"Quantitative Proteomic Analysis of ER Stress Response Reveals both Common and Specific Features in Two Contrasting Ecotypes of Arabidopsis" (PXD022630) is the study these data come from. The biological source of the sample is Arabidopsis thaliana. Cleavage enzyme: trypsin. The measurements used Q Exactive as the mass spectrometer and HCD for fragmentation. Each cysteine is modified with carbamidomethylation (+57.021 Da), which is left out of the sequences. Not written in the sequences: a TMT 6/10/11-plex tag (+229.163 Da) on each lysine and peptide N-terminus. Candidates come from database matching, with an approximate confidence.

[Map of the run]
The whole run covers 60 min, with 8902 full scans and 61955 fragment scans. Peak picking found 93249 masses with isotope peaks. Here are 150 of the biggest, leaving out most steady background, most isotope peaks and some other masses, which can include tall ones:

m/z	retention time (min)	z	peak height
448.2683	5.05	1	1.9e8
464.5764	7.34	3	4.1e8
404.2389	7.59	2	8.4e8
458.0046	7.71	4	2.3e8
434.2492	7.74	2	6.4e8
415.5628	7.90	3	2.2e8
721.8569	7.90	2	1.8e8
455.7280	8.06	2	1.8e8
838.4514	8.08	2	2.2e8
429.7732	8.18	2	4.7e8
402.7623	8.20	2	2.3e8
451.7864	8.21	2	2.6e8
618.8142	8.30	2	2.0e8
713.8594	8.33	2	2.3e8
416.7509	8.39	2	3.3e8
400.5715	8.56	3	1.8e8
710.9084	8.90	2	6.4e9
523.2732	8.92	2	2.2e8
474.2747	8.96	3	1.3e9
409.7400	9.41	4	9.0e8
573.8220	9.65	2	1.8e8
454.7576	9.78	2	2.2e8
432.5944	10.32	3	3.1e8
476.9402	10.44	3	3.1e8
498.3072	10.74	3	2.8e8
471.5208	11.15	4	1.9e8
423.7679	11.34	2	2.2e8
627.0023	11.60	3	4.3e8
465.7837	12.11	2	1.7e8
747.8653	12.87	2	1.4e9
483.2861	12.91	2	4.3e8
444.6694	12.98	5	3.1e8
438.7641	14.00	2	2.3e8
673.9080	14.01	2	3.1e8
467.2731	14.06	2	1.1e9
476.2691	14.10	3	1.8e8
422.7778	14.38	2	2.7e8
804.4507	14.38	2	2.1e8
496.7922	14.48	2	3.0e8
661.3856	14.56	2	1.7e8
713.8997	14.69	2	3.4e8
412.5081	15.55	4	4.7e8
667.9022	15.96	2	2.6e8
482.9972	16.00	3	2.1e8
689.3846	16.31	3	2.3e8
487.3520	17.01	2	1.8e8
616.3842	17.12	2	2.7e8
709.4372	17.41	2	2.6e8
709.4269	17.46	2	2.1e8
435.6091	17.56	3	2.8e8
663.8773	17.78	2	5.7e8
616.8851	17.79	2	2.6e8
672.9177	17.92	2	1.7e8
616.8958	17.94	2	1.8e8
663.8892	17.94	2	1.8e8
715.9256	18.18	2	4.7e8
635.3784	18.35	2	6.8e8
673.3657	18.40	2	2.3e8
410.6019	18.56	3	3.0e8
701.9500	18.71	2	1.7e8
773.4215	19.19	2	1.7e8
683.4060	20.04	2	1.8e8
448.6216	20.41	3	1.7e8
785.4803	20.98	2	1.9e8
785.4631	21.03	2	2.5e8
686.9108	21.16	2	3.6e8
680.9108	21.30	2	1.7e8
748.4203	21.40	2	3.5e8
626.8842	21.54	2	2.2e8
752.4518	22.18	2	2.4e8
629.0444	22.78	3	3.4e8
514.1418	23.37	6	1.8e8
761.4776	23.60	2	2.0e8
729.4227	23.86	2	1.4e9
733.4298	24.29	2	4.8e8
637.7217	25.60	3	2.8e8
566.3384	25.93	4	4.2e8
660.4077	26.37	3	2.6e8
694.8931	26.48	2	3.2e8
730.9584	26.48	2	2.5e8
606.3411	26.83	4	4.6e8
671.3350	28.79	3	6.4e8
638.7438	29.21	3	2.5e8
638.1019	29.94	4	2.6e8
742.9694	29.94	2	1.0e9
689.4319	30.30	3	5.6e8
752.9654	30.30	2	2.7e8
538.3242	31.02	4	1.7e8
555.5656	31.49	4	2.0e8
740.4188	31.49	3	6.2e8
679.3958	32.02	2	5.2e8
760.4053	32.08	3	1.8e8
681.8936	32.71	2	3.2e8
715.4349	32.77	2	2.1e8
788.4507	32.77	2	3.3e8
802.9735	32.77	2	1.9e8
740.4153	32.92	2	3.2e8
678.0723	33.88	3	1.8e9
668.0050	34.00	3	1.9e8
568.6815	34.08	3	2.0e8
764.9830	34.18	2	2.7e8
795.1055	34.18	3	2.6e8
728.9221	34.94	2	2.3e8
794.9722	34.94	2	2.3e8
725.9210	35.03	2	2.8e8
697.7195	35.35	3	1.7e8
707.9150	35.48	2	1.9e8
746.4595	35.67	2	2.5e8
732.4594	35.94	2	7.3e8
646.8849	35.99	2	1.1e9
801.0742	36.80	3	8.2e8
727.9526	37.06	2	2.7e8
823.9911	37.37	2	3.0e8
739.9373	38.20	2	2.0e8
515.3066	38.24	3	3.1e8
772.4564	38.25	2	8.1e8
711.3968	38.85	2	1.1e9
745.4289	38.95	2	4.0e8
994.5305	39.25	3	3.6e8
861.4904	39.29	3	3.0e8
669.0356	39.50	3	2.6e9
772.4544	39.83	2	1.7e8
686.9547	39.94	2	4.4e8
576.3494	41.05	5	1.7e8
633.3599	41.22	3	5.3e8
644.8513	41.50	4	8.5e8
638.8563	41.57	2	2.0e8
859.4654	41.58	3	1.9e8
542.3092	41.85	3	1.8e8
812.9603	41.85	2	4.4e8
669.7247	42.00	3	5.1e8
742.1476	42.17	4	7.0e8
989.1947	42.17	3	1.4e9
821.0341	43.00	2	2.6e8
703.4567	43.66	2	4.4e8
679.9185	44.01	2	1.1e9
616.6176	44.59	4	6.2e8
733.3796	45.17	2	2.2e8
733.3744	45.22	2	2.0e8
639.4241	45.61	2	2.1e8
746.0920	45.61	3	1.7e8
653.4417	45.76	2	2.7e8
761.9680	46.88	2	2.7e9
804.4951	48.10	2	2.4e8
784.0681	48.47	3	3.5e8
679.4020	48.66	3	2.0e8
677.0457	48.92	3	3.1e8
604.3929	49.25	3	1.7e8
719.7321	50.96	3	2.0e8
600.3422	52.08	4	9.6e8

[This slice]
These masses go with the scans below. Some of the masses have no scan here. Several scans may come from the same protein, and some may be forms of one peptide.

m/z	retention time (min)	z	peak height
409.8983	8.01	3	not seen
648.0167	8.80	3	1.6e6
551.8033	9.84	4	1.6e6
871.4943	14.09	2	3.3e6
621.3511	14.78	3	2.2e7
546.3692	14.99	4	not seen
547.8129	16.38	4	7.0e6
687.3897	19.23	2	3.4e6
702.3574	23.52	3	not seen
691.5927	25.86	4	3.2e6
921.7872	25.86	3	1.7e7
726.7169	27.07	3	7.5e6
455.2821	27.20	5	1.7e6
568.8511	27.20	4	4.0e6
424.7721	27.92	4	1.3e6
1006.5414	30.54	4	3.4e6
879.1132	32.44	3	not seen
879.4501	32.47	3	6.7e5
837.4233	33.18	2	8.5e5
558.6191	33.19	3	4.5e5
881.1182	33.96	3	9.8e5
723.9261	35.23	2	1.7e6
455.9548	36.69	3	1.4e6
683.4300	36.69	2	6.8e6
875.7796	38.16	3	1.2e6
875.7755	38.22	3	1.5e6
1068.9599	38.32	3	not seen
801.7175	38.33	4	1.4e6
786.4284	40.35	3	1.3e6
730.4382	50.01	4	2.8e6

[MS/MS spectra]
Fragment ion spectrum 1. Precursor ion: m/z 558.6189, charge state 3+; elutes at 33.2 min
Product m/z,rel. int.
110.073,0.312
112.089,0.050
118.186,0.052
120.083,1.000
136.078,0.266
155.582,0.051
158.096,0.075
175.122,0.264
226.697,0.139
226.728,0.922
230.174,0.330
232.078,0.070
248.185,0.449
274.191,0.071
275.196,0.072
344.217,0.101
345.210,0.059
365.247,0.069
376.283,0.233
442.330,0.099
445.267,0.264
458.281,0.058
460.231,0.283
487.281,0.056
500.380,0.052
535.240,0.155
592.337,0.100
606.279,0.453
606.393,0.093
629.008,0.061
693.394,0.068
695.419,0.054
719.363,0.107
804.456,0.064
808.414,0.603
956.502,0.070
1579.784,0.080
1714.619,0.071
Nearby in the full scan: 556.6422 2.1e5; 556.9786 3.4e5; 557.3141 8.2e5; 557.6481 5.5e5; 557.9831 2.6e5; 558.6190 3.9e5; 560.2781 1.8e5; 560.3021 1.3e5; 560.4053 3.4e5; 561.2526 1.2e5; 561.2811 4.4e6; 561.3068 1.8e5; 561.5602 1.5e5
Peak assignments: 175.122 [y_1 +R]; 535.240 [y_4 +CAE]; 606.279 [y_5 +A]; 719.363 [y_6 +I]; 344.217 [b_1 +N]; 445.267 [b_2 +T]; 592.337 [b_3 +F]; 693.394 [b_4 +T]; 808.414 [b_5 +D]; 158.096 [y_1-17]; 232.078 [internal-AC]; 112.089 [immonium R-17]; 120.083 [immonium F]; 230.174 [tag ion]
Top hit: NTFTDFIACAER
Confidence: 99%
From: Prolyl endopeptidase (C24_LOCUS4033, A0A5S9WNP3)

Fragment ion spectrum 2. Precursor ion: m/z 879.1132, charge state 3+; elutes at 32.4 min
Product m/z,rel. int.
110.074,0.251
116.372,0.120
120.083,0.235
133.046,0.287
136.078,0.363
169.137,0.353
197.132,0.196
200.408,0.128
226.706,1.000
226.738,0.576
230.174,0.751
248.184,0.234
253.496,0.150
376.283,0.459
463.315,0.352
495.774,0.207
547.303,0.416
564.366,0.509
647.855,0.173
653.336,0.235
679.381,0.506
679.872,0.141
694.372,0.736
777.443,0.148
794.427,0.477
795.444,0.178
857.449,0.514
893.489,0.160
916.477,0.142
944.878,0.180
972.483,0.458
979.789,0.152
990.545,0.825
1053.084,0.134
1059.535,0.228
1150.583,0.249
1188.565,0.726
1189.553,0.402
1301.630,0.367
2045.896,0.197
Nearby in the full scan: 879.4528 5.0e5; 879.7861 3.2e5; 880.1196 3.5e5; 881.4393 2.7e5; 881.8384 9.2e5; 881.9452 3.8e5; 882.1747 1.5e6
Peak assignments: 376.283 [y_1 +K]; 463.315 [y_2 +S]; 564.366 [y_3 +T]; 679.381 [y_4 +D]; 794.427 [y_5 +D]; 893.489 [y_6 +V]; 990.545 [y_7 +P]; 495.774 [y_7^2+]; 1150.583 [y_8 +C]; 547.303 [b_3 +STE]; 694.372 [b_4 +F]; 857.449 [b_5 +Y]; 972.483 [b_6 +N[Deamidated]]; 1188.565 [b_8 +SE]; 1301.630 [b_9 +L]; 169.137 [internal-PV-28]; 197.132 [internal-PV]; 120.083 [immonium F]; 133.046 [immonium C(cam)]; 136.078 [immonium Y]; 230.174 [tag ion]; 1189.553 [b_8 isotope]
Top hit: STEFYN[Deamidated]SELIACPVDDTSK
Confidence: 99%
From: Prolyl endopeptidase (C24_LOCUS4033, A0A5S9WNP3)

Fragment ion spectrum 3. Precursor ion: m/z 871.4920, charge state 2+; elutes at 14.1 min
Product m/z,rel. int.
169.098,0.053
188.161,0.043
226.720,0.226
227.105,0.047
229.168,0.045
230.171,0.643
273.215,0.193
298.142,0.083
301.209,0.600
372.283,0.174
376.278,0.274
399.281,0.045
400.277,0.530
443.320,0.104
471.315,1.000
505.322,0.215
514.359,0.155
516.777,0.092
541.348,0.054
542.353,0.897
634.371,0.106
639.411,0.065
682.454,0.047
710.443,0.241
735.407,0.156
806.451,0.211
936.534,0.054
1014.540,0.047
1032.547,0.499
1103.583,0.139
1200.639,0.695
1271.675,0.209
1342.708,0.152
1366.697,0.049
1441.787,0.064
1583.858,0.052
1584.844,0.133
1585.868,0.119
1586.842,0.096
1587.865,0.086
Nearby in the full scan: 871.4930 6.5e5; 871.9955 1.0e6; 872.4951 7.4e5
Peak assignments: 376.278 [y_1 +K]; 505.322 [y_2 +E]; 634.371 [y_3 +E]; 735.407 [y_4 +T]; 806.451 [y_5 +A]; 1032.547 [y_7 +PE]; 516.777 [y_7^2+]; 1103.583 [y_8 +A]; 1200.639 [y_9 +P]; 1271.675 [y_10 +A]; 1342.708 [y_11 +A]; 1441.787 [y_12 +V]; 301.209 [b_1 +A]; 400.277 [b_2 +V]; 471.315 [b_3 +A]; 542.353 [b_4 +A]; 639.411 [b_5 +P]; 710.443 [b_6 +A]; 936.534 [b_8 +PE]; 1014.540 [y_7-18]; 273.215 [a_1]; 372.283 [a_2]; 443.320 [a_3]; 514.359 [a_4]; 682.454 [a_6]; 169.098 [internal-AP]; 227.105 [internal-PE]; 298.142 [internal-APE]; 230.171 [tag ion]
Top hit: AVAAPAPEATEEK
Confidence: 90%
From: Patellin-2 (PATL2, Q56ZI2)

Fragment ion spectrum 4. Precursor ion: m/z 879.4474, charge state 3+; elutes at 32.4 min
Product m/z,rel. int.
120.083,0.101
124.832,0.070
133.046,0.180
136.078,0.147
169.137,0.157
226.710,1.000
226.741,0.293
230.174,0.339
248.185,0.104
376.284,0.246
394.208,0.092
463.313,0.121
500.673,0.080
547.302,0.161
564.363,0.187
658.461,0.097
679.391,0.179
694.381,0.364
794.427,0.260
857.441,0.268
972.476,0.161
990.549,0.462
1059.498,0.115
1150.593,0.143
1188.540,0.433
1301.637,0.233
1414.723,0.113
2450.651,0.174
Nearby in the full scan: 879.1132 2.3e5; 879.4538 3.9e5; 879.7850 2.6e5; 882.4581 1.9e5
Peak assignments: 376.284 [y_1 +K]; 463.313 [y_2 +S]; 564.363 [y_3 +T]; 679.391 [y_4 +D]; 794.427 [y_5 +D]; 990.549 [y_7 +PV]; 1150.593 [y_8 +C]; 547.302 [b_3 +STE]; 694.381 [b_4 +F]; 857.441 [b_5 +Y]; 972.476 [b_6 +N[Deamidated]]; 1059.498 [b_7 +S]; 1188.540 [b_8 +E]; 1301.637 [b_9 +L]; 1414.723 [b_10 +I]; 120.083 [immonium F]; 133.046 [immonium C(cam)]; 136.078 [immonium Y]; 230.174 [tag ion]
Top hit: STEFYN[Deamidated]SELIACPVDDTSK isolated at M+1
Confidence: 90%
From: Prolyl endopeptidase (C24_LOCUS4033, A0A5S9WNP3)

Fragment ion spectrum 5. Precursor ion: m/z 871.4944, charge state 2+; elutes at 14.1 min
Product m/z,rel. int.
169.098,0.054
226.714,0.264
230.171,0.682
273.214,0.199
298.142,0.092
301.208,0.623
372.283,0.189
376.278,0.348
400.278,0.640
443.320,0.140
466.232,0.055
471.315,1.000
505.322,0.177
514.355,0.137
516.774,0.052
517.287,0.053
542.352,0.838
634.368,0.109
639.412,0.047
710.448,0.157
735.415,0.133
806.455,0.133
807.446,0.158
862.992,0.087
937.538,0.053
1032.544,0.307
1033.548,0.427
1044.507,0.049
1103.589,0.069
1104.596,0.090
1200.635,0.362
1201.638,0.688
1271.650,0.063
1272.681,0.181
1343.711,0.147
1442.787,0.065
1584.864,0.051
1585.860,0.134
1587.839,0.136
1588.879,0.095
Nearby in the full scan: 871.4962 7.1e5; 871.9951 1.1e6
The same precursor as scan 3 and at about the same time. Shared peaks include scan 3's y_2, y_3, y_4, y_5, y_7, y_7^2+, y_8 and y_9.
Peak assignments: 376.278 [y_1 +K]; 505.322 [y_2 +E]; 634.368 [y_3 +E]; 735.415 [y_4 +T]; 806.455 [y_5 +A]; 1032.544 [y_7 +PE]; 516.774 [y_7^2+]; 1103.589 [y_8 +A]; 1200.635 [y_9 +P]; 301.208 [b_1 +A]; 400.278 [b_2 +V]; 471.315 [b_3 +A]; 542.352 [b_4 +A]; 639.412 [b_5 +P]; 710.448 [b_6 +A]; 273.214 [a_1]; 372.283 [a_2]; 443.320 [a_3]; 514.355 [a_4]; 862.992 [precursor-17^2+]; 169.098 [internal-AP]; 298.142 [internal-APE]; 466.232 [internal-PAPEA]; 230.171 [tag ion]; 1104.596 [y_8 isotope]
Top hit: AVAAPAPEATEEK
Confidence: 99%
From: Patellin-2 (PATL2, Q56ZI2)

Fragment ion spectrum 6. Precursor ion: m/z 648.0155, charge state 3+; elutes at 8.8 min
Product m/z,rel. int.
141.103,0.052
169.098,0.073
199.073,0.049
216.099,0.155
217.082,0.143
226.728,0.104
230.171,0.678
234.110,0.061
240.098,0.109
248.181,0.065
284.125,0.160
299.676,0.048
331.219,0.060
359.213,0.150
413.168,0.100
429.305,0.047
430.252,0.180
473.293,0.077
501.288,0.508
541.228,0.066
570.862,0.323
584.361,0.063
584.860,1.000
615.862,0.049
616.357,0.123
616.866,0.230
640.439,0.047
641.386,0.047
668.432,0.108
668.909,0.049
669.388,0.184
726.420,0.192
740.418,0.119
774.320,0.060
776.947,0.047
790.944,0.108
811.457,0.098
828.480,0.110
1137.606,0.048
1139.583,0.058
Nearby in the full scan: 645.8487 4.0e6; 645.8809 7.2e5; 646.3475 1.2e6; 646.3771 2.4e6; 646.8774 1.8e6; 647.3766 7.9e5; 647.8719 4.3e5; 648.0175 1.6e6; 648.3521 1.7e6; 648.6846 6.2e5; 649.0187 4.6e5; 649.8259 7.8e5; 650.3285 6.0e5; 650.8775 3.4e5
Peak assignments: 234.110 [y_2 +QS]; 774.320 [y_7]; 359.213 [b_1 +E]; 430.252 [b_2 +A]; 501.288 [b_3 +A]; 669.388 [b_5 +PA]; 740.418 [b_6 +A]; 811.457 [b_7 +A]; 584.860 [b_8^2+ +K]; 668.909 [b_10^2+ +PA]; 726.420 [b_11^2+ +D]; 790.944 [b_12^2+ +E]; 216.099 [y_2-18]; 217.082 [y_2-17]; 331.219 [a_1]; 473.293 [a_3]; 641.386 [a_5]; 141.103 [internal-AP-28]; 169.098 [internal-AP]; 284.125 [internal-PAD]; 413.168 [internal-PADE]; 429.305 [internal-AK]; 541.228 [internal-PADEQ]; 668.432 [internal-PAAAK]; 230.171 [tag ion]
Top hit: EAAPAAAKPADEQQS
Confidence: 90%
From: 14-3-3-like protein GF14 chi (GRF1, P42643)

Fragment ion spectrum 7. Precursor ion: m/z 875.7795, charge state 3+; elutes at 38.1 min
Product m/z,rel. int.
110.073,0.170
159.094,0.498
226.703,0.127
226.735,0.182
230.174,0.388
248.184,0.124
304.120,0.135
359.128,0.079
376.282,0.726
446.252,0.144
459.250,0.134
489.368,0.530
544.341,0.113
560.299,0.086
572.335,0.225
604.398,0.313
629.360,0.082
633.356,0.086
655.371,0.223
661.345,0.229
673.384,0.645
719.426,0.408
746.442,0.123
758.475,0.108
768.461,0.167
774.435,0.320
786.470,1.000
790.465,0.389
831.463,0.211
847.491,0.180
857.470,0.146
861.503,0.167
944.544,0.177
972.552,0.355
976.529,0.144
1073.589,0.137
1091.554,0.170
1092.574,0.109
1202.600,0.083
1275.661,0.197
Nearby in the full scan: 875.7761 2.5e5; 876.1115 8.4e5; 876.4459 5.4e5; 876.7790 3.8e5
Peak assignments: 376.282 [y_1 +K]; 489.368 [y_2 +I]; 604.398 [y_3 +D]; 719.426 [y_4 +D]; 790.465 [y_5 +A]; 861.503 [y_6 +A]; 976.529 [y_7 +D]; 1091.554 [y_8 +D]; 459.250 [b_2 +DN]; 572.335 [b_3 +L]; 673.384 [b_4 +T]; 786.470 [b_5 +L]; 972.552 [b_6 +W]; 1275.661 [b_9 +TSD]; 1202.600 [y_9-17]; 655.371 [b_4-18]; 768.461 [b_5-18]; 544.341 [a_3]; 758.475 [a_5]; 944.544 [a_6]; 304.120 [internal-TSD]; 359.128 [internal-QDD]; 159.094 [immonium W]; 230.174 [tag ion]; 1092.574 [y_8 isotope]
Top hit: DNLTLWTSDMQDDAADDIK
Confidence: 99%
From: a variant or close relative of 14-3-3-like protein GF14 chi (GRF1, P42643)

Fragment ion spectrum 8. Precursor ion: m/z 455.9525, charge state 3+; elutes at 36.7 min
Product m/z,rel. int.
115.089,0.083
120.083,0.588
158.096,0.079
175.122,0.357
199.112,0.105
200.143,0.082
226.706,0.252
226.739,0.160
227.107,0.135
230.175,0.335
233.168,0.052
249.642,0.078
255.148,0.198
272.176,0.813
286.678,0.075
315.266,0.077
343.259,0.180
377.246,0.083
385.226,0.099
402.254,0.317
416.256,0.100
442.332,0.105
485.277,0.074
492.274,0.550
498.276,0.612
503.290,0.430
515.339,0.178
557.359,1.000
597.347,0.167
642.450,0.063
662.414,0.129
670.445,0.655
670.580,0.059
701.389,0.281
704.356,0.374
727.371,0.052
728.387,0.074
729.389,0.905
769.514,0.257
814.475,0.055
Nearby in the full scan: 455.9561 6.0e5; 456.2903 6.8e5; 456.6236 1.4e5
Peak assignments: 175.122 [y_1 +R]; 272.176 [y_2 +P]; 498.276 [y_4 +PE]; 249.642 [y_4^2+]; 597.347 [y_5 +V]; 343.259 [b_1 +L]; 442.332 [b_2 +V]; 557.359 [b_3 +D]; 670.445 [b_4 +L]; 769.514 [b_5 +V]; 158.096 [y_1-17]; 255.148 [y_2-17]; 315.266 [a_1]; 642.450 [a_4]; 199.112 [internal-PE-28]; 227.107 [internal-PE]; 230.175 [tag ion]
Top hit: LVDLVVPEPR
Confidence: 99%
From: ATP-sulfurylase 3, chloroplastic (APS3, O23324)

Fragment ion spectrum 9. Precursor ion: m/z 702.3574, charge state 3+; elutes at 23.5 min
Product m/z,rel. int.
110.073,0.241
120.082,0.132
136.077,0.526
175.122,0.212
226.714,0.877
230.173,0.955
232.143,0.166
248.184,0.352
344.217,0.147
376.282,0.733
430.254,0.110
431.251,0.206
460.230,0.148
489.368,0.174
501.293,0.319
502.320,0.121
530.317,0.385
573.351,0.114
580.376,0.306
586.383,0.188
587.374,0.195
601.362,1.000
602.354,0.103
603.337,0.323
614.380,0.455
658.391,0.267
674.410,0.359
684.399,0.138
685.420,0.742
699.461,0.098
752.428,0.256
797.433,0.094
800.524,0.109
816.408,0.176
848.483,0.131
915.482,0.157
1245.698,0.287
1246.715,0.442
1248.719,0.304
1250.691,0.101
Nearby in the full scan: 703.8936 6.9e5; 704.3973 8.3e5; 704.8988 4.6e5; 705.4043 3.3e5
Peak assignments: 376.282 [y_1 +K]; 580.376 [y_3 +GF]; 752.428 [y_5 +GD]; 430.254 [b_2 +EA]; 501.293 [b_3 +A]; 614.380 [b_4 +L]; 685.420 [b_5 +A]; 848.483 [b_6 +Y]; 586.383 [a_4]; 120.082 [immonium F]; 136.077 [immonium Y]; 230.173 [tag ion]
Top hit: EAALAYNM[Oxidation]DEGDGFK
Confidence: 95%
From: Small ribosomal subunit protein bS18c (At1g07210, Q9LML3)

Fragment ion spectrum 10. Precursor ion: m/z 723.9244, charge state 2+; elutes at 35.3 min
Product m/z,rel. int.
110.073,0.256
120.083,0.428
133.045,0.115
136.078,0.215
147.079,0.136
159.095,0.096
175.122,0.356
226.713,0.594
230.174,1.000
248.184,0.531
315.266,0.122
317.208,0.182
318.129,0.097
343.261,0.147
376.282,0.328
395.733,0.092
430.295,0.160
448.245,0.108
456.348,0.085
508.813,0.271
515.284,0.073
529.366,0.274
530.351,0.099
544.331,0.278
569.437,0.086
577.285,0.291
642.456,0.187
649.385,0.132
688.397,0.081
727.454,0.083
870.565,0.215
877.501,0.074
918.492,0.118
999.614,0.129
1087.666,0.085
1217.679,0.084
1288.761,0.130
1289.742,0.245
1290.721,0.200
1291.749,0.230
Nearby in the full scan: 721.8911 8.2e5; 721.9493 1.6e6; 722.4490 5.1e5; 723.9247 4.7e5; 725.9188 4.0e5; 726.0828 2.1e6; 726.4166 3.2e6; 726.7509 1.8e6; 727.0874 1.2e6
Peak assignments: 175.122 [y_1 +R]; 448.245 [y_3 +IC]; 577.285 [y_4 +E]; 918.492 [y_7 +LID]; 317.208 [b_1 +S]; 430.295 [b_2 +L]; 529.366 [b_3 +V]; 642.456 [b_4 +L]; 870.565 [b_6 +ID]; 999.614 [b_7 +E]; 318.129 [y_2-17]; 133.045 [immonium C(cam)]; 230.174 [tag ion]
Top hit: SLVLIDEICR
Confidence: 99%
From: DNA mismatch repair protein MSH1, mitochondrial (MSH1, Q84LK0)

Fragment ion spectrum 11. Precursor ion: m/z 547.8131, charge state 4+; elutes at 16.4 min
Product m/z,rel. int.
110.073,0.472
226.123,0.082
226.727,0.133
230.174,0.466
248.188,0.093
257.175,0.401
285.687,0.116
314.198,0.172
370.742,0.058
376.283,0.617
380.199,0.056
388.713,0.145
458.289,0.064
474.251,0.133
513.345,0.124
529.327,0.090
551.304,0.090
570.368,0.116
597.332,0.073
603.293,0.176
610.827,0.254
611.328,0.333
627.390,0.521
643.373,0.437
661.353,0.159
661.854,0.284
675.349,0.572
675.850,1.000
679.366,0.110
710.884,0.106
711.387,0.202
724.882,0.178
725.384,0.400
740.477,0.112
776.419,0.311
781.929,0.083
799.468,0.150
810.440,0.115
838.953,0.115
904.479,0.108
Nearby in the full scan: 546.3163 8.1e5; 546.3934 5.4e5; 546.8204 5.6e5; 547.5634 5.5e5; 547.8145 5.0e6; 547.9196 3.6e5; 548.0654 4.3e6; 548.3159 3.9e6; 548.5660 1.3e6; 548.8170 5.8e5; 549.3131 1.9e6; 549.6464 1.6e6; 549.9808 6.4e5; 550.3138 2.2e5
Peak assignments: 376.283 [y_1 +K]; 513.345 [y_2 +H]; 257.175 [y_2^2+]; 570.368 [y_3 +G]; 285.687 [y_3^2+]; 627.390 [y_4 +G]; 314.198 [y_4^2+]; 740.477 [y_5 +I]; 370.742 [y_5^2+]; 474.251 [b_2 +ED]; 603.293 [b_3 +E]; 610.827 [b_6^2+ +MKE]; 675.349 [b_7^2+ +E]; 724.882 [b_8^2+ +V]; 110.073 [immonium H]; 230.174 [tag ion]; 611.328 [b_6^2+ isotope]
Top hit: EDEMKEEVIGGHK
Confidence: 99%
From: Thioredoxin-like 3-1, chloroplastic (WCRKC1, Q9FG36)

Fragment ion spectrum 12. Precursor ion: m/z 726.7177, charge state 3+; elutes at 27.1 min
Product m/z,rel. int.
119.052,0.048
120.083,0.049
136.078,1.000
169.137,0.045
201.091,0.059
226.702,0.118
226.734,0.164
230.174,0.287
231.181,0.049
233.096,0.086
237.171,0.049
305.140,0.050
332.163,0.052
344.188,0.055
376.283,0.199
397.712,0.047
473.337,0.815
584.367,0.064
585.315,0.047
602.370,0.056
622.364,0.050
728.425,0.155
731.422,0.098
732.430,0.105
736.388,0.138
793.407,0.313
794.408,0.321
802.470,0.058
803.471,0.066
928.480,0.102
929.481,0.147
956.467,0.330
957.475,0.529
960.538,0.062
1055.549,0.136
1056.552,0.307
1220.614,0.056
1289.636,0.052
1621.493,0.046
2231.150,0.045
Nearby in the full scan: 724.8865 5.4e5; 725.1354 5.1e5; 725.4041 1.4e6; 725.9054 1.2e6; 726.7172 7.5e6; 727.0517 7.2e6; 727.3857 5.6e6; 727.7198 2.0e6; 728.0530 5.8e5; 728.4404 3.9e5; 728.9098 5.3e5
Peak assignments: 376.283 [y_1 +K]; 473.337 [y_2 +P]; 237.171 [y_2^2+]; 602.370 [y_3 +E]; 731.422 [y_4 +E]; 802.470 [y_5 +A]; 960.538 [y_7 +SA]; 736.388 [b_4]; 793.407 [b_5 +G]; 956.467 [b_6 +Y]; 1055.549 [b_7 +V]; 584.367 [y_3-18]; 928.480 [a_6]; 201.091 [internal-AE]; 136.078 [immonium Y]; 230.174 [tag ion]; 231.181 [tag ion isotope]; 794.408 [b_5 isotope]
Top hit: YEVDGYVYSAAEEPK
Confidence: 99%
From: Oxysterol-binding protein-related protein 3C (ORP3C, Q93Y40)

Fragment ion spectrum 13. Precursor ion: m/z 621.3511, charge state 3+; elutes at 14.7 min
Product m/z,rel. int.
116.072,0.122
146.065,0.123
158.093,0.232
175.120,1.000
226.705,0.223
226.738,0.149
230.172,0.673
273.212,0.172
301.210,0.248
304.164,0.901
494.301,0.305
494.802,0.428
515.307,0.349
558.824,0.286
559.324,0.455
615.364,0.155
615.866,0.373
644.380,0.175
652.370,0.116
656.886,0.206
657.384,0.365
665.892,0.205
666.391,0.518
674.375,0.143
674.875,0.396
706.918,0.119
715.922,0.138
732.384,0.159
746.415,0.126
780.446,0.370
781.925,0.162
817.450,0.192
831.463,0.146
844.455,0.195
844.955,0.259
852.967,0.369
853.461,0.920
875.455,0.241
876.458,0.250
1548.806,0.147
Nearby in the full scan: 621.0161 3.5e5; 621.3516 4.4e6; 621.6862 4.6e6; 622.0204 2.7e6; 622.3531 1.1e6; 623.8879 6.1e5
Peak assignments: 175.120 [y_1 +R]; 304.164 [y_2 +E]; 746.415 [y_6]; 875.455 [y_7 +E]; 674.375 [y_9^2+ +KD]; 301.210 [b_1 +A]; 515.307 [b_3 +VD]; 494.301 [b_5^2+ +KD]; 558.824 [b_6^2+ +E]; 615.364 [b_7^2+ +L]; 665.892 [b_8^2+ +T]; 158.093 [y_1-17]; 656.886 [b_8-18^2+]; 657.384 [b_8-17^2+]; 706.918 [b_9-17^2+]; 273.212 [a_1]; 230.172 [tag ion]; 876.458 [y_7 isotope]
Top hit: AVDKDELTVEER
Confidence: 99%
From: 14-3-3-like protein GF14 chi (GRF1, P42643) (or a close relative)

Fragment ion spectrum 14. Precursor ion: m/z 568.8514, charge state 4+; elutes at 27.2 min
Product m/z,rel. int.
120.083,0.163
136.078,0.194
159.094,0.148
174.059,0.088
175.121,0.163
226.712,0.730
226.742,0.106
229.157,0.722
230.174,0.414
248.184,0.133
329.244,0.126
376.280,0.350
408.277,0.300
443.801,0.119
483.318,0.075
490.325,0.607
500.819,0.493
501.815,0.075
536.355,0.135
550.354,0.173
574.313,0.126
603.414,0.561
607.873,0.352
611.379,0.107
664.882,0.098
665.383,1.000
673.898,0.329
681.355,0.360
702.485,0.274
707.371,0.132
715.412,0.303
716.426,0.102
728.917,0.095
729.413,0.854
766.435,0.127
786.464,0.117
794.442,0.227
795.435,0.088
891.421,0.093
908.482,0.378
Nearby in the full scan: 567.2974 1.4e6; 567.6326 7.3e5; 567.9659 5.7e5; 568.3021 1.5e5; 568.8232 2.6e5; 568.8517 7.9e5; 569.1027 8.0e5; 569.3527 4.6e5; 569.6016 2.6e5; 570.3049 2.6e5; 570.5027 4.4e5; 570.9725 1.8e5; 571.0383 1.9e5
Peak assignments: 376.280 [y_1 +K]; 490.325 [y_2 +N]; 603.414 [y_3 +L]; 702.485 [y_4 +V]; 408.277 [b_3^2+ +LKD]; 443.801 [b_4^2+ +A]; 500.819 [b_5^2+ +N]; 550.354 [b_6^2+ +V]; 607.873 [b_7^2+ +D]; 665.383 [b_8^2+ +D]; 729.413 [b_9^2+ +Q]; 230.174 [tag ion]
Top hit: LKDANVDDQIVLNK
Confidence: 99%
From: Large ribosomal subunit protein bL21c (RPL21, P51412)

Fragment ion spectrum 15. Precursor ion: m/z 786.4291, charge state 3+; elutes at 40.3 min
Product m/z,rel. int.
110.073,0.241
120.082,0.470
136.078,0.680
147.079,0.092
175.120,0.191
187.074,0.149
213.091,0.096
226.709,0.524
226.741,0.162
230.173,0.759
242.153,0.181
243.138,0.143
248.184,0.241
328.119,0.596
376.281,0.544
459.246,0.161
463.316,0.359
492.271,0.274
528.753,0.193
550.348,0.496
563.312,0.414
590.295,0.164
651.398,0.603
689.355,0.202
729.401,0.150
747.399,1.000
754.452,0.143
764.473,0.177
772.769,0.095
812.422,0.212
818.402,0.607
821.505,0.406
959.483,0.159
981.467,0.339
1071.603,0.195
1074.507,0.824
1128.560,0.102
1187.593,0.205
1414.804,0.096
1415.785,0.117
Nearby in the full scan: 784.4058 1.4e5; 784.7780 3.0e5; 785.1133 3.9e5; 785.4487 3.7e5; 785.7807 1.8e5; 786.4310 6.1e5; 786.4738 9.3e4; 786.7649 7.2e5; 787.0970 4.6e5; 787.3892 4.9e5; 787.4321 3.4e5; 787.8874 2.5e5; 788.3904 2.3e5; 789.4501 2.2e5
Peak assignments: 376.281 [y_1 +K]; 463.316 [y_2 +S]; 550.348 [y_3 +S]; 651.398 [y_4 +T]; 764.473 [y_5 +L]; 821.505 [y_6 +G]; 1071.603 [y_8 +SY]; 492.271 [b_2 +FD]; 563.312 [b_3 +A]; 747.399 [b_5 +PS]; 959.483 [b_7 +PD]; 1074.507 [b_8 +D]; 1187.593 [b_9 +L]; 187.074 [internal-DA]; 213.091 [internal-PD]; 328.119 [internal-PDD]; 120.082 [immonium F]; 136.078 [immonium Y]; 230.173 [tag ion]
Top hit: FDAPSPDDLVSYGLTSSK
Confidence: 99%
From: Tr-type G domain-containing protein (AXX17_At5g10290, A0A178UR52)

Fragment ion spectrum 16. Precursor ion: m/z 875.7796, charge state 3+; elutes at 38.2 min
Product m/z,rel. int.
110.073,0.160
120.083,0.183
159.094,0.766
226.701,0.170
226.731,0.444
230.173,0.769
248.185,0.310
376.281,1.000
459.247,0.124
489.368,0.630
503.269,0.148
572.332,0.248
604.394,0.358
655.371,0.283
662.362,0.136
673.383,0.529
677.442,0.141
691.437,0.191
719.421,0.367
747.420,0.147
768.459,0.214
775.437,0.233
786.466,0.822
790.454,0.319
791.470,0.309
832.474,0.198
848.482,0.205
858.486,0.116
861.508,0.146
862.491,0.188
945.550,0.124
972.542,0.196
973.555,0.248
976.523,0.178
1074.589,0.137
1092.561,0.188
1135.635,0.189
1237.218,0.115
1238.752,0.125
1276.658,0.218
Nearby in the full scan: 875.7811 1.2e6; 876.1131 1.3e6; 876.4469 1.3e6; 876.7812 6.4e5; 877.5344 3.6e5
Same precursor as scan 7 and at about the same time. Shared peaks include that scan's b_6, y_1, y_2, y_3, y_4, y_5, y_6 and y_7.
Peak assignments: 376.281 [y_1 +K]; 489.368 [y_2 +I]; 604.394 [y_3 +D]; 719.421 [y_4 +D]; 790.454 [y_5 +A]; 861.508 [y_6 +A]; 976.523 [y_7 +D]; 459.247 [b_2 +DN]; 572.332 [b_3 +L]; 673.383 [b_4 +T]; 786.466 [b_5 +L]; 972.542 [b_6 +W]; 655.371 [b_4-18]; 768.459 [b_5-18]; 159.094 [immonium W]; 230.173 [tag ion]; 791.470 [y_5 isotope]
Top hit: DNLTLWTSDMQDDAADDIK
Confidence: 99%
From: a variant or close relative of 14-3-3-like protein GF14 chi (GRF1, P42643)

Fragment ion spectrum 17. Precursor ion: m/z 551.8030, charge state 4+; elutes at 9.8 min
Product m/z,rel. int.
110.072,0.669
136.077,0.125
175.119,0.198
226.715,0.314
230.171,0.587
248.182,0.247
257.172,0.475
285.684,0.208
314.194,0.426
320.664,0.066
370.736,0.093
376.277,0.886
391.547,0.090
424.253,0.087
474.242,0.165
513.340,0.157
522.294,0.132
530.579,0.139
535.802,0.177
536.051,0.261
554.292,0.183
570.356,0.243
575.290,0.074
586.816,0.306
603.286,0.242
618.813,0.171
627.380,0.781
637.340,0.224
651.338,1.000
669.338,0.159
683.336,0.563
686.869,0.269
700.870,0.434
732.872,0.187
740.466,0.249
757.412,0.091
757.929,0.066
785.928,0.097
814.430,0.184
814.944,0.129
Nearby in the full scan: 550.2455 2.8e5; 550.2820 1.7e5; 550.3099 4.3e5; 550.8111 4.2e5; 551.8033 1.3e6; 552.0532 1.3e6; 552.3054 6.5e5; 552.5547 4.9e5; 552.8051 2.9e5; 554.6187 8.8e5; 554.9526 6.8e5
Against scan 11, the neutral mass is about 15.96 Da heavier. The peaks in common include that scan's y_2, y_2^2+, y_3, y_3^2+, y_4, y_4^2+, y_5 and y_5^2+. Moved by the same mass, divided by the ion's charge: scan 11's b_6^2+ to 618.813, b_7^2+ to 683.336, b_8^2+ to 732.872.
Peak assignments: 376.277 [y_1 +K]; 513.340 [y_2 +H]; 257.172 [y_2^2+]; 570.356 [y_3 +G]; 285.684 [y_3^2+]; 627.380 [y_4 +G]; 314.194 [y_4^2+]; 740.466 [y_5 +I]; 370.736 [y_5^2+]; 474.242 [b_2 +ED]; 603.286 [b_3 +E]; 554.292 [b_5^2+ +M[Oxidation]K]; 618.813 [b_6^2+ +E]; 683.336 [b_7^2+ +E]; 732.872 [b_8^2+ +V]; 575.290 [a_3]; 535.802 [precursor-64^4+]; 110.072 [immonium H]; 230.171 [tag ion]; 536.051 [precursor-64^4+ isotope]
Top hit: EDEM[Oxidation]KEEVIGGHK
Confidence: 90%
From: Thioredoxin-like 3-1, chloroplastic (WCRKC1, Q9FG36)

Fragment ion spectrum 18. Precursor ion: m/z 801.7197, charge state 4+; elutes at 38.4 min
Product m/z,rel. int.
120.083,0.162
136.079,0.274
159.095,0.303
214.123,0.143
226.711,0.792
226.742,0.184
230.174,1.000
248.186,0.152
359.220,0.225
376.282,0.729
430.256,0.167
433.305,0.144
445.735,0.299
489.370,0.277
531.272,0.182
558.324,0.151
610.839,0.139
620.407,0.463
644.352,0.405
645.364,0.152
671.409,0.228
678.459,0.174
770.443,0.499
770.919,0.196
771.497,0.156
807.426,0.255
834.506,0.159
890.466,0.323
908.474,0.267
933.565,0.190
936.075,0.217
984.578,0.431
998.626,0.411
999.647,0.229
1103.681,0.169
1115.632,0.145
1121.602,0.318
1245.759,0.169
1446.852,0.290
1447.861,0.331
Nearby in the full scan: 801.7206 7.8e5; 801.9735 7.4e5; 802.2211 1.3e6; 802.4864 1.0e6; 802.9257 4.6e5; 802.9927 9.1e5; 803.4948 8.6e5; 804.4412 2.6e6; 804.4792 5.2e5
Peak assignments: 376.282 [y_1 +K]; 489.370 [y_2 +L]; 998.626 [y_7]; 678.459 [y_8^2+ +K]; 936.075 [y_13^2+]; 531.272 [b_3 +GDE]; 644.352 [b_4 +I]; 807.426 [b_5 +Y]; 908.474 [b_6 +T]; 1121.602 [b_8 +VN]; 890.466 [b_6-18]; 136.079 [immonium Y]; 230.174 [tag ion]; 645.364 [b_4 isotope]
Top hit: GDEIYTVNVIDSEALKPVGQQLK
Confidence: 90%
From: Prolyl endopeptidase (C24_LOCUS4033, A0A5S9WNP3)

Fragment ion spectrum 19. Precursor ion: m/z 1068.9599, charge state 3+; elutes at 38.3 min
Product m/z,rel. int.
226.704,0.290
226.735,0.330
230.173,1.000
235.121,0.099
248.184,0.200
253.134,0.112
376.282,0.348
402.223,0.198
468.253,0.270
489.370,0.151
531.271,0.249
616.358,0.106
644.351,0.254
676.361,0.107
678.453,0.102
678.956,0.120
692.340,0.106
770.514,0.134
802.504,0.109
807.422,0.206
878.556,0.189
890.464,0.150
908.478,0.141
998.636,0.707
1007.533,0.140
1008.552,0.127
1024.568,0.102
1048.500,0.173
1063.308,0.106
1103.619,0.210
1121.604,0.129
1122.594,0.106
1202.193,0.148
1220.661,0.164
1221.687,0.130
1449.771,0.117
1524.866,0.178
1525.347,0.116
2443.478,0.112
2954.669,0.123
Peak assignments: 376.282 [y_1 +K]; 489.370 [y_2 +L]; 802.504 [y_5 +GQQ]; 998.636 [y_7 +PV]; 678.453 [y_8^2+ +K]; 770.514 [y_10^2+ +AL]; 878.556 [y_12^2+ +SE]; 402.223 [b_2 +GD]; 531.271 [b_3 +E]; 644.351 [b_4 +I]; 807.422 [b_5 +Y]; 908.478 [b_6 +T]; 1007.533 [b_7 +V]; 1121.604 [b_8 +N]; 1220.661 [b_9 +V]; 1103.619 [b_16^2+]; 890.464 [b_6-18]; 1221.687 [b_19-17^2+]; 616.358 [a_4]; 230.173 [tag ion]; 678.956 [y_8^2+ isotope]; 1008.552 [b_7 isotope]; 1122.594 [b_8 isotope]
Top hit: GDEIYTVNVIDSEALKPVGQQLK isolated at M+1
Confidence: 98%
From: Prolyl endopeptidase (C24_LOCUS4033, A0A5S9WNP3)

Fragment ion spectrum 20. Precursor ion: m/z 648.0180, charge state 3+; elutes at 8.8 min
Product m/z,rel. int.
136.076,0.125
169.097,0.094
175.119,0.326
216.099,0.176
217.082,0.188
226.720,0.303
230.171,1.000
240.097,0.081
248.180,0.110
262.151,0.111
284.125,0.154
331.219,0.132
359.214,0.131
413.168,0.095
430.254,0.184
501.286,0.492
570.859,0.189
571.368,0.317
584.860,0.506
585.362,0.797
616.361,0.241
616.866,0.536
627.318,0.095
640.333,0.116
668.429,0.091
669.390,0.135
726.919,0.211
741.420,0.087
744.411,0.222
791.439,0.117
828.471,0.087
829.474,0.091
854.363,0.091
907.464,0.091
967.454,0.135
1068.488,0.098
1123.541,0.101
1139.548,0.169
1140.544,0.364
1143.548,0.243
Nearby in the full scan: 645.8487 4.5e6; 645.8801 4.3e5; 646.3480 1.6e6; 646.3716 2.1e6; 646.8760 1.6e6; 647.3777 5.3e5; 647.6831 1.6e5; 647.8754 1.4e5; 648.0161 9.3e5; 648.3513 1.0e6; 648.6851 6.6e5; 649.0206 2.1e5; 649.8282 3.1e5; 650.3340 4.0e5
The same precursor as scan 6 and at about the same time. Recurring here: scan 6's b_1, b_2, b_3, b_5 and b_8^2+.
Peak assignments: 359.214 [b_1 +E]; 430.254 [b_2 +A]; 501.286 [b_3 +A]; 669.390 [b_5 +PA]; 584.860 [b_8^2+ +AAK]; 216.099 [y_2-18]; 217.082 [y_2-17]; 331.219 [a_1]; 284.125 [internal-PAD]; 413.168 [internal-PADE]; 668.429 [internal-PAAAK]; 230.171 [tag ion]
Top hit: EAAPAAAKPADEQQS
Confidence: 90%
From: 14-3-3-like protein GF14 chi (GRF1, P42643)

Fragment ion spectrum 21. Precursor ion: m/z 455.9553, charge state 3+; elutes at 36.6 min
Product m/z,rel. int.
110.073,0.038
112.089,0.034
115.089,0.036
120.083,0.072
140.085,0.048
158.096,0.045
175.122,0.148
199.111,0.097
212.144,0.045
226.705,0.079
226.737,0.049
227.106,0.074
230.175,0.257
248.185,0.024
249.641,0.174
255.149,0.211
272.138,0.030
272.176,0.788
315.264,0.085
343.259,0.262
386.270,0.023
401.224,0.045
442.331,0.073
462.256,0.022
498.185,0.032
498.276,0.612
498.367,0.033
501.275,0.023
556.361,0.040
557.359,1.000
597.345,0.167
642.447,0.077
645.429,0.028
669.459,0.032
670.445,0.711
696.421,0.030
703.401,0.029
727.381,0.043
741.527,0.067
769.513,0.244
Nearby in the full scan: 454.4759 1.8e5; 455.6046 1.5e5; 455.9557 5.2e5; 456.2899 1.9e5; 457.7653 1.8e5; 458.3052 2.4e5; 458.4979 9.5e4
Same precursor as scan 8 and at about the same time. The peaks in common include that scan's b_3, b_4, b_5, y_1, y_2, y_4, y_4^2+ and y_5.
Peak assignments: 175.122 [y_1 +R]; 272.176 [y_2 +P]; 401.224 [y_3 +E]; 498.276 [y_4 +P]; 249.641 [y_4^2+]; 597.345 [y_5 +V]; 696.421 [y_6 +V]; 343.259 [b_1 +L]; 442.331 [b_2 +V]; 557.359 [b_3 +D]; 670.445 [b_4 +L]; 769.513 [b_5 +V]; 158.096 [y_1-17]; 255.149 [y_2-17]; 315.264 [a_1]; 642.447 [a_4]; 741.527 [a_5]; 199.111 [internal-PE-28]; 227.106 [internal-PE]; 112.089 [immonium R-17]; 230.175 [tag ion]
Top hit: LVDLVVPEPR
Confidence: 99%
From: ATP-sulfurylase 3, chloroplastic (APS3, O23324)

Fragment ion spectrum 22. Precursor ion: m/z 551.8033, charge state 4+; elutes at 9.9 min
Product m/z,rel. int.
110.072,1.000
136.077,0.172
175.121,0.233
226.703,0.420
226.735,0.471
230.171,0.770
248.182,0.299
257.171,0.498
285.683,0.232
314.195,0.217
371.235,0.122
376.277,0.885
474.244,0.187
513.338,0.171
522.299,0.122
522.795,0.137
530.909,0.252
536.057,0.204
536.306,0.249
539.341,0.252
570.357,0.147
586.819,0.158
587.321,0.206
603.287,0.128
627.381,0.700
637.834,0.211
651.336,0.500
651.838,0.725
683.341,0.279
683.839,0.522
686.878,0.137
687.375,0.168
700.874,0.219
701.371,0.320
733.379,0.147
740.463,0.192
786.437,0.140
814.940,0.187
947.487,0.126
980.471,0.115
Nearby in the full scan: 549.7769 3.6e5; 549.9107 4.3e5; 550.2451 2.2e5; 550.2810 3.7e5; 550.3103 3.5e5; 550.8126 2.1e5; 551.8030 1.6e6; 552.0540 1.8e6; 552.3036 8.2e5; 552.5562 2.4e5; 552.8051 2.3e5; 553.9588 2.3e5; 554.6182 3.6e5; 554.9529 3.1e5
Same precursor as scan 17 and at about the same time. Recurring here: scan 17's y_1, y_2, y_2^2+, y_3, y_3^2+, y_4, y_4^2+ and y_5.
Peak assignments: 376.277 [y_1 +K]; 513.338 [y_2 +H]; 257.171 [y_2^2+]; 570.357 [y_3 +G]; 285.683 [y_3^2+]; 627.381 [y_4 +G]; 314.195 [y_4^2+]; 740.463 [y_5 +I]; 474.244 [b_2 +ED]; 603.287 [b_3 +E]; 683.341 [b_7^2+]; 110.072 [immonium H]; 230.171 [tag ion]
Top hit: EDEM[Oxidation]KEEVIGGHK
Confidence: 90%
From: Thioredoxin-like 3-1, chloroplastic (WCRKC1, Q9FG36)

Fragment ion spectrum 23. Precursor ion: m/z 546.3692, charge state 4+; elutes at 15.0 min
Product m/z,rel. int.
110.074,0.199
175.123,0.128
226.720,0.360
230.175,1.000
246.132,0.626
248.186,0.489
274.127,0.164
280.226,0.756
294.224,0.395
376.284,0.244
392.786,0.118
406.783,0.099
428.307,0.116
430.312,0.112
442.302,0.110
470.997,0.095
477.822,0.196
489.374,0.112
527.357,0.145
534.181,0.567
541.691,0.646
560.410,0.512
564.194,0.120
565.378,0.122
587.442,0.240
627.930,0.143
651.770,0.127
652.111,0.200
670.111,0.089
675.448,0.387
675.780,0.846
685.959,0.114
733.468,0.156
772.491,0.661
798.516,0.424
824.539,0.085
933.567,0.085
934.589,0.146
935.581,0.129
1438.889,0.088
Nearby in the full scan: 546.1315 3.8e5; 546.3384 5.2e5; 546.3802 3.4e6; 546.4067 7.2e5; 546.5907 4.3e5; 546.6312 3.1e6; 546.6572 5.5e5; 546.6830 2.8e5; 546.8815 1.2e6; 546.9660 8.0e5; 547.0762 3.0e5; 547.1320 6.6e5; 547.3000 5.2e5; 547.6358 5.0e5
Peak assignments: 376.284 [y_1 +K]; 489.374 [y_2 +L]; 560.410 [y_3 +A]; 772.491 [y_5 +PD]; 565.378 [y_6^2+ +K]; 685.959 [y_9^2+ +AAV]; 798.516 [y_11^2+ +PQ]; 587.442 [b_1 +K]; 294.224 [b_1^2+]; 406.783 [b_3^2+ +PQ]; 442.302 [b_4^2+ +A]; 477.822 [b_5^2+ +A]; 527.357 [b_6^2+ +V]; 470.997 [b_7^3+ +K]; 541.691 [b_9^3+ +PD]; 824.539 [internal-PQAAVK]; 230.175 [tag ion]
Top hit: KPQAAVKPDALK
Confidence: 99%
From: PTI1-like tyrosine-protein kinase 3 (PTI13, B9DFG5)

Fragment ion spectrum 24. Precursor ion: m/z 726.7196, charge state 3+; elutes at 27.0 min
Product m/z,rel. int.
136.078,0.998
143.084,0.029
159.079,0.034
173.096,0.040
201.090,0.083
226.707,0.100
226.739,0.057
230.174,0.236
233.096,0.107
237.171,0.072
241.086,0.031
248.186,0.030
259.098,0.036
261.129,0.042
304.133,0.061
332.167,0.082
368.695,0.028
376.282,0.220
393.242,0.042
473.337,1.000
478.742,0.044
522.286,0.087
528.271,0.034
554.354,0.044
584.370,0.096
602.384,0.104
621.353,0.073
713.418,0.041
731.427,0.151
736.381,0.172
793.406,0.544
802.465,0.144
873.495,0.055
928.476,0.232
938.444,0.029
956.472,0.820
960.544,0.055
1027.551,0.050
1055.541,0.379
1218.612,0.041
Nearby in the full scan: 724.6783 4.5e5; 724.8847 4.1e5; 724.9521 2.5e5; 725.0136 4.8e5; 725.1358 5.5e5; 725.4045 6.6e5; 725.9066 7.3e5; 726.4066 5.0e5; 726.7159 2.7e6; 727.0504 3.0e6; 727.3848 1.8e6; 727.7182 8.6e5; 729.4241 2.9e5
Same precursor as scan 12 and at about the same time. Recurring here: scan 12's b_7, y_1, y_2, y_2^2+, y_3, y_4, y_5 and y_7.
Peak assignments: 376.282 [y_1 +K]; 473.337 [y_2 +P]; 237.171 [y_2^2+]; 602.384 [y_3 +E]; 731.427 [y_4 +E]; 802.465 [y_5 +A]; 873.495 [y_6 +A]; 960.544 [y_7 +S]; 393.242 [b_1 +Y]; 522.286 [b_2 +E]; 621.353 [b_3 +V]; 736.381 [b_4 +D]; 793.406 [b_5 +G]; 956.472 [b_6 +Y]; 1055.541 [b_7 +V]; 1218.612 [b_8 +Y]; 584.370 [y_3-18]; 713.418 [y_4-18]; 928.476 [a_6]; 1027.551 [a_7]; 143.084 [internal-AA]; 159.079 [internal-SA]; 173.096 [internal-AE-28]; 201.090 [internal-AE]; 241.086 [internal-EE-18]; 259.098 [internal-EE]; 136.078 [immonium Y]; 230.174 [tag ion]
Top hit: YEVDGYVYSAAEEPK
Confidence: 99%
From: Oxysterol-binding protein-related protein 3C (ORP3C, Q93Y40)

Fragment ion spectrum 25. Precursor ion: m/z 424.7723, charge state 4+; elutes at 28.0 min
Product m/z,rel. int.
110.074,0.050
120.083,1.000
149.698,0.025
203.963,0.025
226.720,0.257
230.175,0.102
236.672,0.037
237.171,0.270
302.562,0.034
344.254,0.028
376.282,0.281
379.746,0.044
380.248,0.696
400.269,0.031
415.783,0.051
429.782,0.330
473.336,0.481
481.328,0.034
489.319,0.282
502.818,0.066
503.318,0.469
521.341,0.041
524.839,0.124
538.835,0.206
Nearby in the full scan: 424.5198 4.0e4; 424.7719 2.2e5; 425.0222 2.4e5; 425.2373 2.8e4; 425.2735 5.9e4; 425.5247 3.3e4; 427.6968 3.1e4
Peak assignments: 376.282 [y_1 +K]; 473.336 [y_2 +P]; 237.171 [y_2^2+]; 380.248 [b_3^2+ +KGD]; 429.782 [b_4^2+ +V]; 503.318 [b_5^2+ +F]; 538.835 [b_6^2+ +A]; 120.083 [immonium F]; 230.175 [tag ion]
Top hit: KGDVFAFPK
Confidence: 99%
From: Germin-like protein subfamily 2 member 1 (GLP4, P94014)

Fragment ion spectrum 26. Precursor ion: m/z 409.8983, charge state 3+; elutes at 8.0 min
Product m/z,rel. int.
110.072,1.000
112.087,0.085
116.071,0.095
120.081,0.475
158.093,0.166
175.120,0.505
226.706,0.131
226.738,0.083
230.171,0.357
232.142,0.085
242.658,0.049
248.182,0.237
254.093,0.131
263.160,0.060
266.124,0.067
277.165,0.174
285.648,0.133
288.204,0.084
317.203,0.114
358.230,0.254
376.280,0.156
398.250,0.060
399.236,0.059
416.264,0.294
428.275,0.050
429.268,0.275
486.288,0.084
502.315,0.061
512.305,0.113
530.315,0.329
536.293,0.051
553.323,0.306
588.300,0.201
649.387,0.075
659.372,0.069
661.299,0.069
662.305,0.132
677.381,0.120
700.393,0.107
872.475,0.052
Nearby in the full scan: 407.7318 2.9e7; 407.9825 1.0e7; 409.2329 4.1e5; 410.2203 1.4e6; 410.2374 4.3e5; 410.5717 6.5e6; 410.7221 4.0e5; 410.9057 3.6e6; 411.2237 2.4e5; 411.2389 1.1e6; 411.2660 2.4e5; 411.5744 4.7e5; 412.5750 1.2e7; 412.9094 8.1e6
Peak assignments: none
Top hit: not identified
Seems to contain ions of: QATFHQLR/3 at m/z 410.57, with 175.120 [y_1]; 288.204 [y_2]; 416.264 [y_3]; 429.268 [b_2]; 530.315 [b_3]; 553.323 [y_4]; 677.381 [b_4]; 700.393 [y_5]; 872.475 [y_7]

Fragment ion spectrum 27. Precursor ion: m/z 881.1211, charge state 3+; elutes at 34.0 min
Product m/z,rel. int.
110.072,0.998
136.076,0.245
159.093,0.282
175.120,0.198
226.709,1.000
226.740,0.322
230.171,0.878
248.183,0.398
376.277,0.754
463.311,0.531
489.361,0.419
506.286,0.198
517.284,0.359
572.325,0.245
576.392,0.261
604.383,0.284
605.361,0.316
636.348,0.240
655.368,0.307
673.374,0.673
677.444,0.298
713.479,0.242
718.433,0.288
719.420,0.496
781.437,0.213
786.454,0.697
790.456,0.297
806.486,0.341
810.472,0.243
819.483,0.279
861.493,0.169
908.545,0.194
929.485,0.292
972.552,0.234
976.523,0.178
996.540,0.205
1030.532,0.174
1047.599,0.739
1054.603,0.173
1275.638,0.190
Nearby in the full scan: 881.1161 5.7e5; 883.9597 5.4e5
Relative to scan 16, the neutral mass is about 16.02 Da heavier. Recurring here: that scan's b_6, y_1, y_2, y_3, y_4, y_5, y_6 and y_7.
Peak assignments: 376.277 [y_1 +K]; 489.361 [y_2 +I]; 604.383 [y_3 +D]; 719.420 [y_4 +D]; 790.456 [y_5 +A]; 861.493 [y_6 +A]; 976.523 [y_7 +D]; 572.325 [b_3 +DNL]; 673.374 [b_4 +T]; 786.454 [b_5 +L]; 972.552 [b_6 +W]; 1275.638 [b_9 +TSD]; 655.368 [b_4-18]; 159.093 [immonium W]; 230.171 [tag ion]
Top hit: DNLTLWTSDM[Oxidation]QDDAADDIK
Confidence: 90%
From: a variant or close relative of 14-3-3-like protein GF14 chi (GRF1, P42643)

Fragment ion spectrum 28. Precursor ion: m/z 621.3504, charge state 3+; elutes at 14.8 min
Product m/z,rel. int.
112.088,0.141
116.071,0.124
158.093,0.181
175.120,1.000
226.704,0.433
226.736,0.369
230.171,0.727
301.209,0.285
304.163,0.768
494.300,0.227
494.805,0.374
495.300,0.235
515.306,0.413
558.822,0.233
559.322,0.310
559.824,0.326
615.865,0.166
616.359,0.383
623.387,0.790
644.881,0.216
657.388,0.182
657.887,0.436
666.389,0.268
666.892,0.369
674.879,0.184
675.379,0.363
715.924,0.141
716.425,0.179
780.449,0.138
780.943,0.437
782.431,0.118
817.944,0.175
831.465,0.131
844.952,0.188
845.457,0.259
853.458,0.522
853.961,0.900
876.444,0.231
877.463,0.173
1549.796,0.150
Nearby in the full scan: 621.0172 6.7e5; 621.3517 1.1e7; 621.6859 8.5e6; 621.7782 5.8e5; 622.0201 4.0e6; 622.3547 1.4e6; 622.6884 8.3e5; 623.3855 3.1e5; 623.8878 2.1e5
Same precursor as scan 13 and at about the same time. Shared peaks include that scan's b_1, b_3, b_5^2+, b_6^2+, y_1 and y_2.
Peak assignments: 175.120 [y_1 +R]; 304.163 [y_2 +E]; 301.209 [b_1 +A]; 515.306 [b_3 +VD]; 494.300 [b_5^2+ +KD]; 558.822 [b_6^2+ +E]; 158.093 [y_1-17]; 112.088 [immonium R-17]; 230.171 [tag ion]; 559.322 [b_6^2+ isotope]; 559.824 [b_6^2+ 2nd isotope]
Top hit: AVDKDELTVEER
Confidence: 99%
From: 14-3-3-like protein GF14 chi (GRF1, P42643) (or a close relative)

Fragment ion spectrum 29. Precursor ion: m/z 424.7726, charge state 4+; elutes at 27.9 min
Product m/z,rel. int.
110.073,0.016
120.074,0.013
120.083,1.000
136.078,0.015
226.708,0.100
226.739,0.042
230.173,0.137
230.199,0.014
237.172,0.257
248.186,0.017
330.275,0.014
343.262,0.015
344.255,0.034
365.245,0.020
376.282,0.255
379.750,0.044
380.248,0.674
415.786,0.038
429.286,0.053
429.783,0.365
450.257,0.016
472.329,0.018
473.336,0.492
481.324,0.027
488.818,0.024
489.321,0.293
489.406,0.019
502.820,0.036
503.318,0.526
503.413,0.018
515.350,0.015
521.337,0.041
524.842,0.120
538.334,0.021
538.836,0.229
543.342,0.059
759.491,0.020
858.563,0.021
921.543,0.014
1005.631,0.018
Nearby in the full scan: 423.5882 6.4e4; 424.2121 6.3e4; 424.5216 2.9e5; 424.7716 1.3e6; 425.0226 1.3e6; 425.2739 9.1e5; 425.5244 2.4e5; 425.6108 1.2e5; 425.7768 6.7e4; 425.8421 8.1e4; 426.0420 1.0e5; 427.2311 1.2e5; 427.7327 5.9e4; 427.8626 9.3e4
The same precursor as scan 25 and at about the same time. Shared peaks include scan 25's b_3^2+, b_4^2+, b_5^2+, b_6^2+, y_1, y_2 and y_2^2+.
Peak assignments: 376.282 [y_1 +K]; 473.336 [y_2 +P]; 237.172 [y_2^2+]; 759.491 [b_3 +KGD]; 380.248 [b_3^2+]; 858.563 [b_4 +V]; 429.783 [b_4^2+]; 1005.631 [b_5 +F]; 503.318 [b_5^2+]; 538.836 [b_6^2+ +A]; 120.083 [immonium F]; 230.173 [tag ion]
Top hit: KGDVFAFPK
Confidence: 99%
From: Germin-like protein subfamily 2 member 1 (GLP4, P94014)

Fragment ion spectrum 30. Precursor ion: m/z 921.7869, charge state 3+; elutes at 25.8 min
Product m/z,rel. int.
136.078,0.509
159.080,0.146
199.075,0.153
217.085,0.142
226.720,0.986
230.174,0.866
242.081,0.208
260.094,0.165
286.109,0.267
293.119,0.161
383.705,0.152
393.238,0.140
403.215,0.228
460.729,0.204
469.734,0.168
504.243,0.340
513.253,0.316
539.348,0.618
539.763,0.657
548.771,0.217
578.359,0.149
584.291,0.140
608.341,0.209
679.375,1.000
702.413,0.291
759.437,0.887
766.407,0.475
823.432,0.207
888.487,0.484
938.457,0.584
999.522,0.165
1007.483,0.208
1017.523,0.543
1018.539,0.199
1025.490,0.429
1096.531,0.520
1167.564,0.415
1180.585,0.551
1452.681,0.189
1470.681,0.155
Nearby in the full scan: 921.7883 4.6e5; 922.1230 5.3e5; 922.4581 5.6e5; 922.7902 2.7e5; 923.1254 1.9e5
Peak assignments: 539.348 [y_2 +KY]; 702.413 [y_3 +Y]; 759.437 [y_4 +G]; 888.487 [y_5 +E]; 1017.523 [y_6 +E]; 1180.585 [y_7 +Y]; 393.238 [b_1 +Y]; 608.341 [b_4 +TGG]; 679.375 [b_5 +A]; 766.407 [b_6 +S]; 823.432 [b_7 +G]; 938.457 [b_8 +D]; 1025.490 [b_9 +S]; 1096.531 [b_10 +A]; 1167.564 [b_11 +A]; 1470.681 [b_14 +SES]; 999.522 [y_6-18]; 1007.483 [b_9-18]; 1452.681 [b_14-18]; 159.080 [internal-TG]; 199.075 [internal-SE-18]; 217.085 [internal-SE]; 242.081 [internal-SGD-18]; 260.094 [internal-SGD]; 293.119 [internal-YE]; 578.359 [internal-GYK]; 136.078 [immonium Y]; 230.174 [tag ion]; 1018.539 [y_6 isotope]
Top hit: YTGGASGDSAASESLYEEGYKY
Confidence: 99%
From: Fructose-bisphosphate aldolase 5, cytosolic (FBA5, O65581)

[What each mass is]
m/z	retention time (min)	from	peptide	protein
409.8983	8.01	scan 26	not assigned	-
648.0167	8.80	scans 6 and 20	EAAPAAAKPADEQQS	GRF1
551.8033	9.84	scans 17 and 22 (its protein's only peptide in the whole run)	EDEM[Oxidation]KEEVIGGHK	WCRKC1 (rests on one peptide)
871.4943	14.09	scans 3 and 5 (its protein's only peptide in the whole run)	AVAAPAPEATEEK	PATL2 (rests on one peptide)
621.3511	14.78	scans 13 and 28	AVDKDELTVEER	GRF1 (or a close relative)
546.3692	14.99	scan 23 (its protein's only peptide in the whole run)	KPQAAVKPDALK	PTI13 (rests on one peptide)
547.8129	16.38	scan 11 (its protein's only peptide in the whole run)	EDEMKEEVIGGHK	WCRKC1 (rests on one peptide)
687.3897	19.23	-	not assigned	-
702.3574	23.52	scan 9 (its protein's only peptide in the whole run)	EAALAYNM[Oxidation]DEGDGFK	Small ribosomal subunit protein bS18c (Q9LML3) (rests on one peptide)
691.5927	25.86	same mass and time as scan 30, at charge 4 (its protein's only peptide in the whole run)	YTGGASGDSAASESLYEEGYKY	FBA5 (rests on one peptide)
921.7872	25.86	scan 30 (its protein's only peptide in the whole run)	YTGGASGDSAASESLYEEGYKY	FBA5 (rests on one peptide)
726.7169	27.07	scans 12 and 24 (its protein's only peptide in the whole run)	YEVDGYVYSAAEEPK	ORP3C (rests on one peptide)
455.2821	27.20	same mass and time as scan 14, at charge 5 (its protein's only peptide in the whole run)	LKDANVDDQIVLNK	RPL21 (rests on one peptide)
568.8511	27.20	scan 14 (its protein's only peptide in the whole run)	LKDANVDDQIVLNK	RPL21 (rests on one peptide)
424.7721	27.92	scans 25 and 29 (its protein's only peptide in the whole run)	KGDVFAFPK	GLP4 (rests on one peptide)
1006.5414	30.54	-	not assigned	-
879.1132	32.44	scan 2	STEFYN[Deamidated]SELIACPVDDTSK	Prolyl endopeptidase (A0A5S9WNP3)
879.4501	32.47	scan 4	STEFYN[Deamidated]SELIACPVDDTSK isolated at M+1	Prolyl endopeptidase (A0A5S9WNP3)
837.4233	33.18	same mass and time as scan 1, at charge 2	NTFTDFIACAER	Prolyl endopeptidase (A0A5S9WNP3)
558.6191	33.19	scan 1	NTFTDFIACAER	Prolyl endopeptidase (A0A5S9WNP3)
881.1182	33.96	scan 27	DNLTLWTSDM[Oxidation]QDDAADDIK	a variant or close relative of GRF1
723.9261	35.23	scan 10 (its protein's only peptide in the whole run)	SLVLIDEICR	MSH1 (rests on one peptide)
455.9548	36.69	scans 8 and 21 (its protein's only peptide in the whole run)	LVDLVVPEPR	APS3 (rests on one peptide)
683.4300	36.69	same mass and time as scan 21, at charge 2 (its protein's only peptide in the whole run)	LVDLVVPEPR	APS3 (rests on one peptide)
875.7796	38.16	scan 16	DNLTLWTSDMQDDAADDIK	a variant or close relative of GRF1
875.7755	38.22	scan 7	DNLTLWTSDMQDDAADDIK	a variant or close relative of GRF1
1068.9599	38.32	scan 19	GDEIYTVNVIDSEALKPVGQQLK isolated at M+1	Prolyl endopeptidase (A0A5S9WNP3)
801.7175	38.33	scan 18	GDEIYTVNVIDSEALKPVGQQLK	Prolyl endopeptidase (A0A5S9WNP3)
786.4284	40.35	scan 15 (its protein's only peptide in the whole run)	FDAPSPDDLVSYGLTSSK	Tr-type G domain-containing protein (A0A178UR52) (rests on one peptide)
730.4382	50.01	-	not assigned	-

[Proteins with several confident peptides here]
- Scans 1, 2, 4, 18 and 19: 3 peptides of Prolyl endopeptidase (C24_LOCUS4033, A0A5S9WNP3). These scans cover residues 255-277, 392-410 and 617-628 of its 797 residues.
- Scans 6, 7, 13, 16, 20, 27 and 28: 3 peptides of 14-3-3-like protein GF14 chi (GRF1, P42643) or of its close relatives.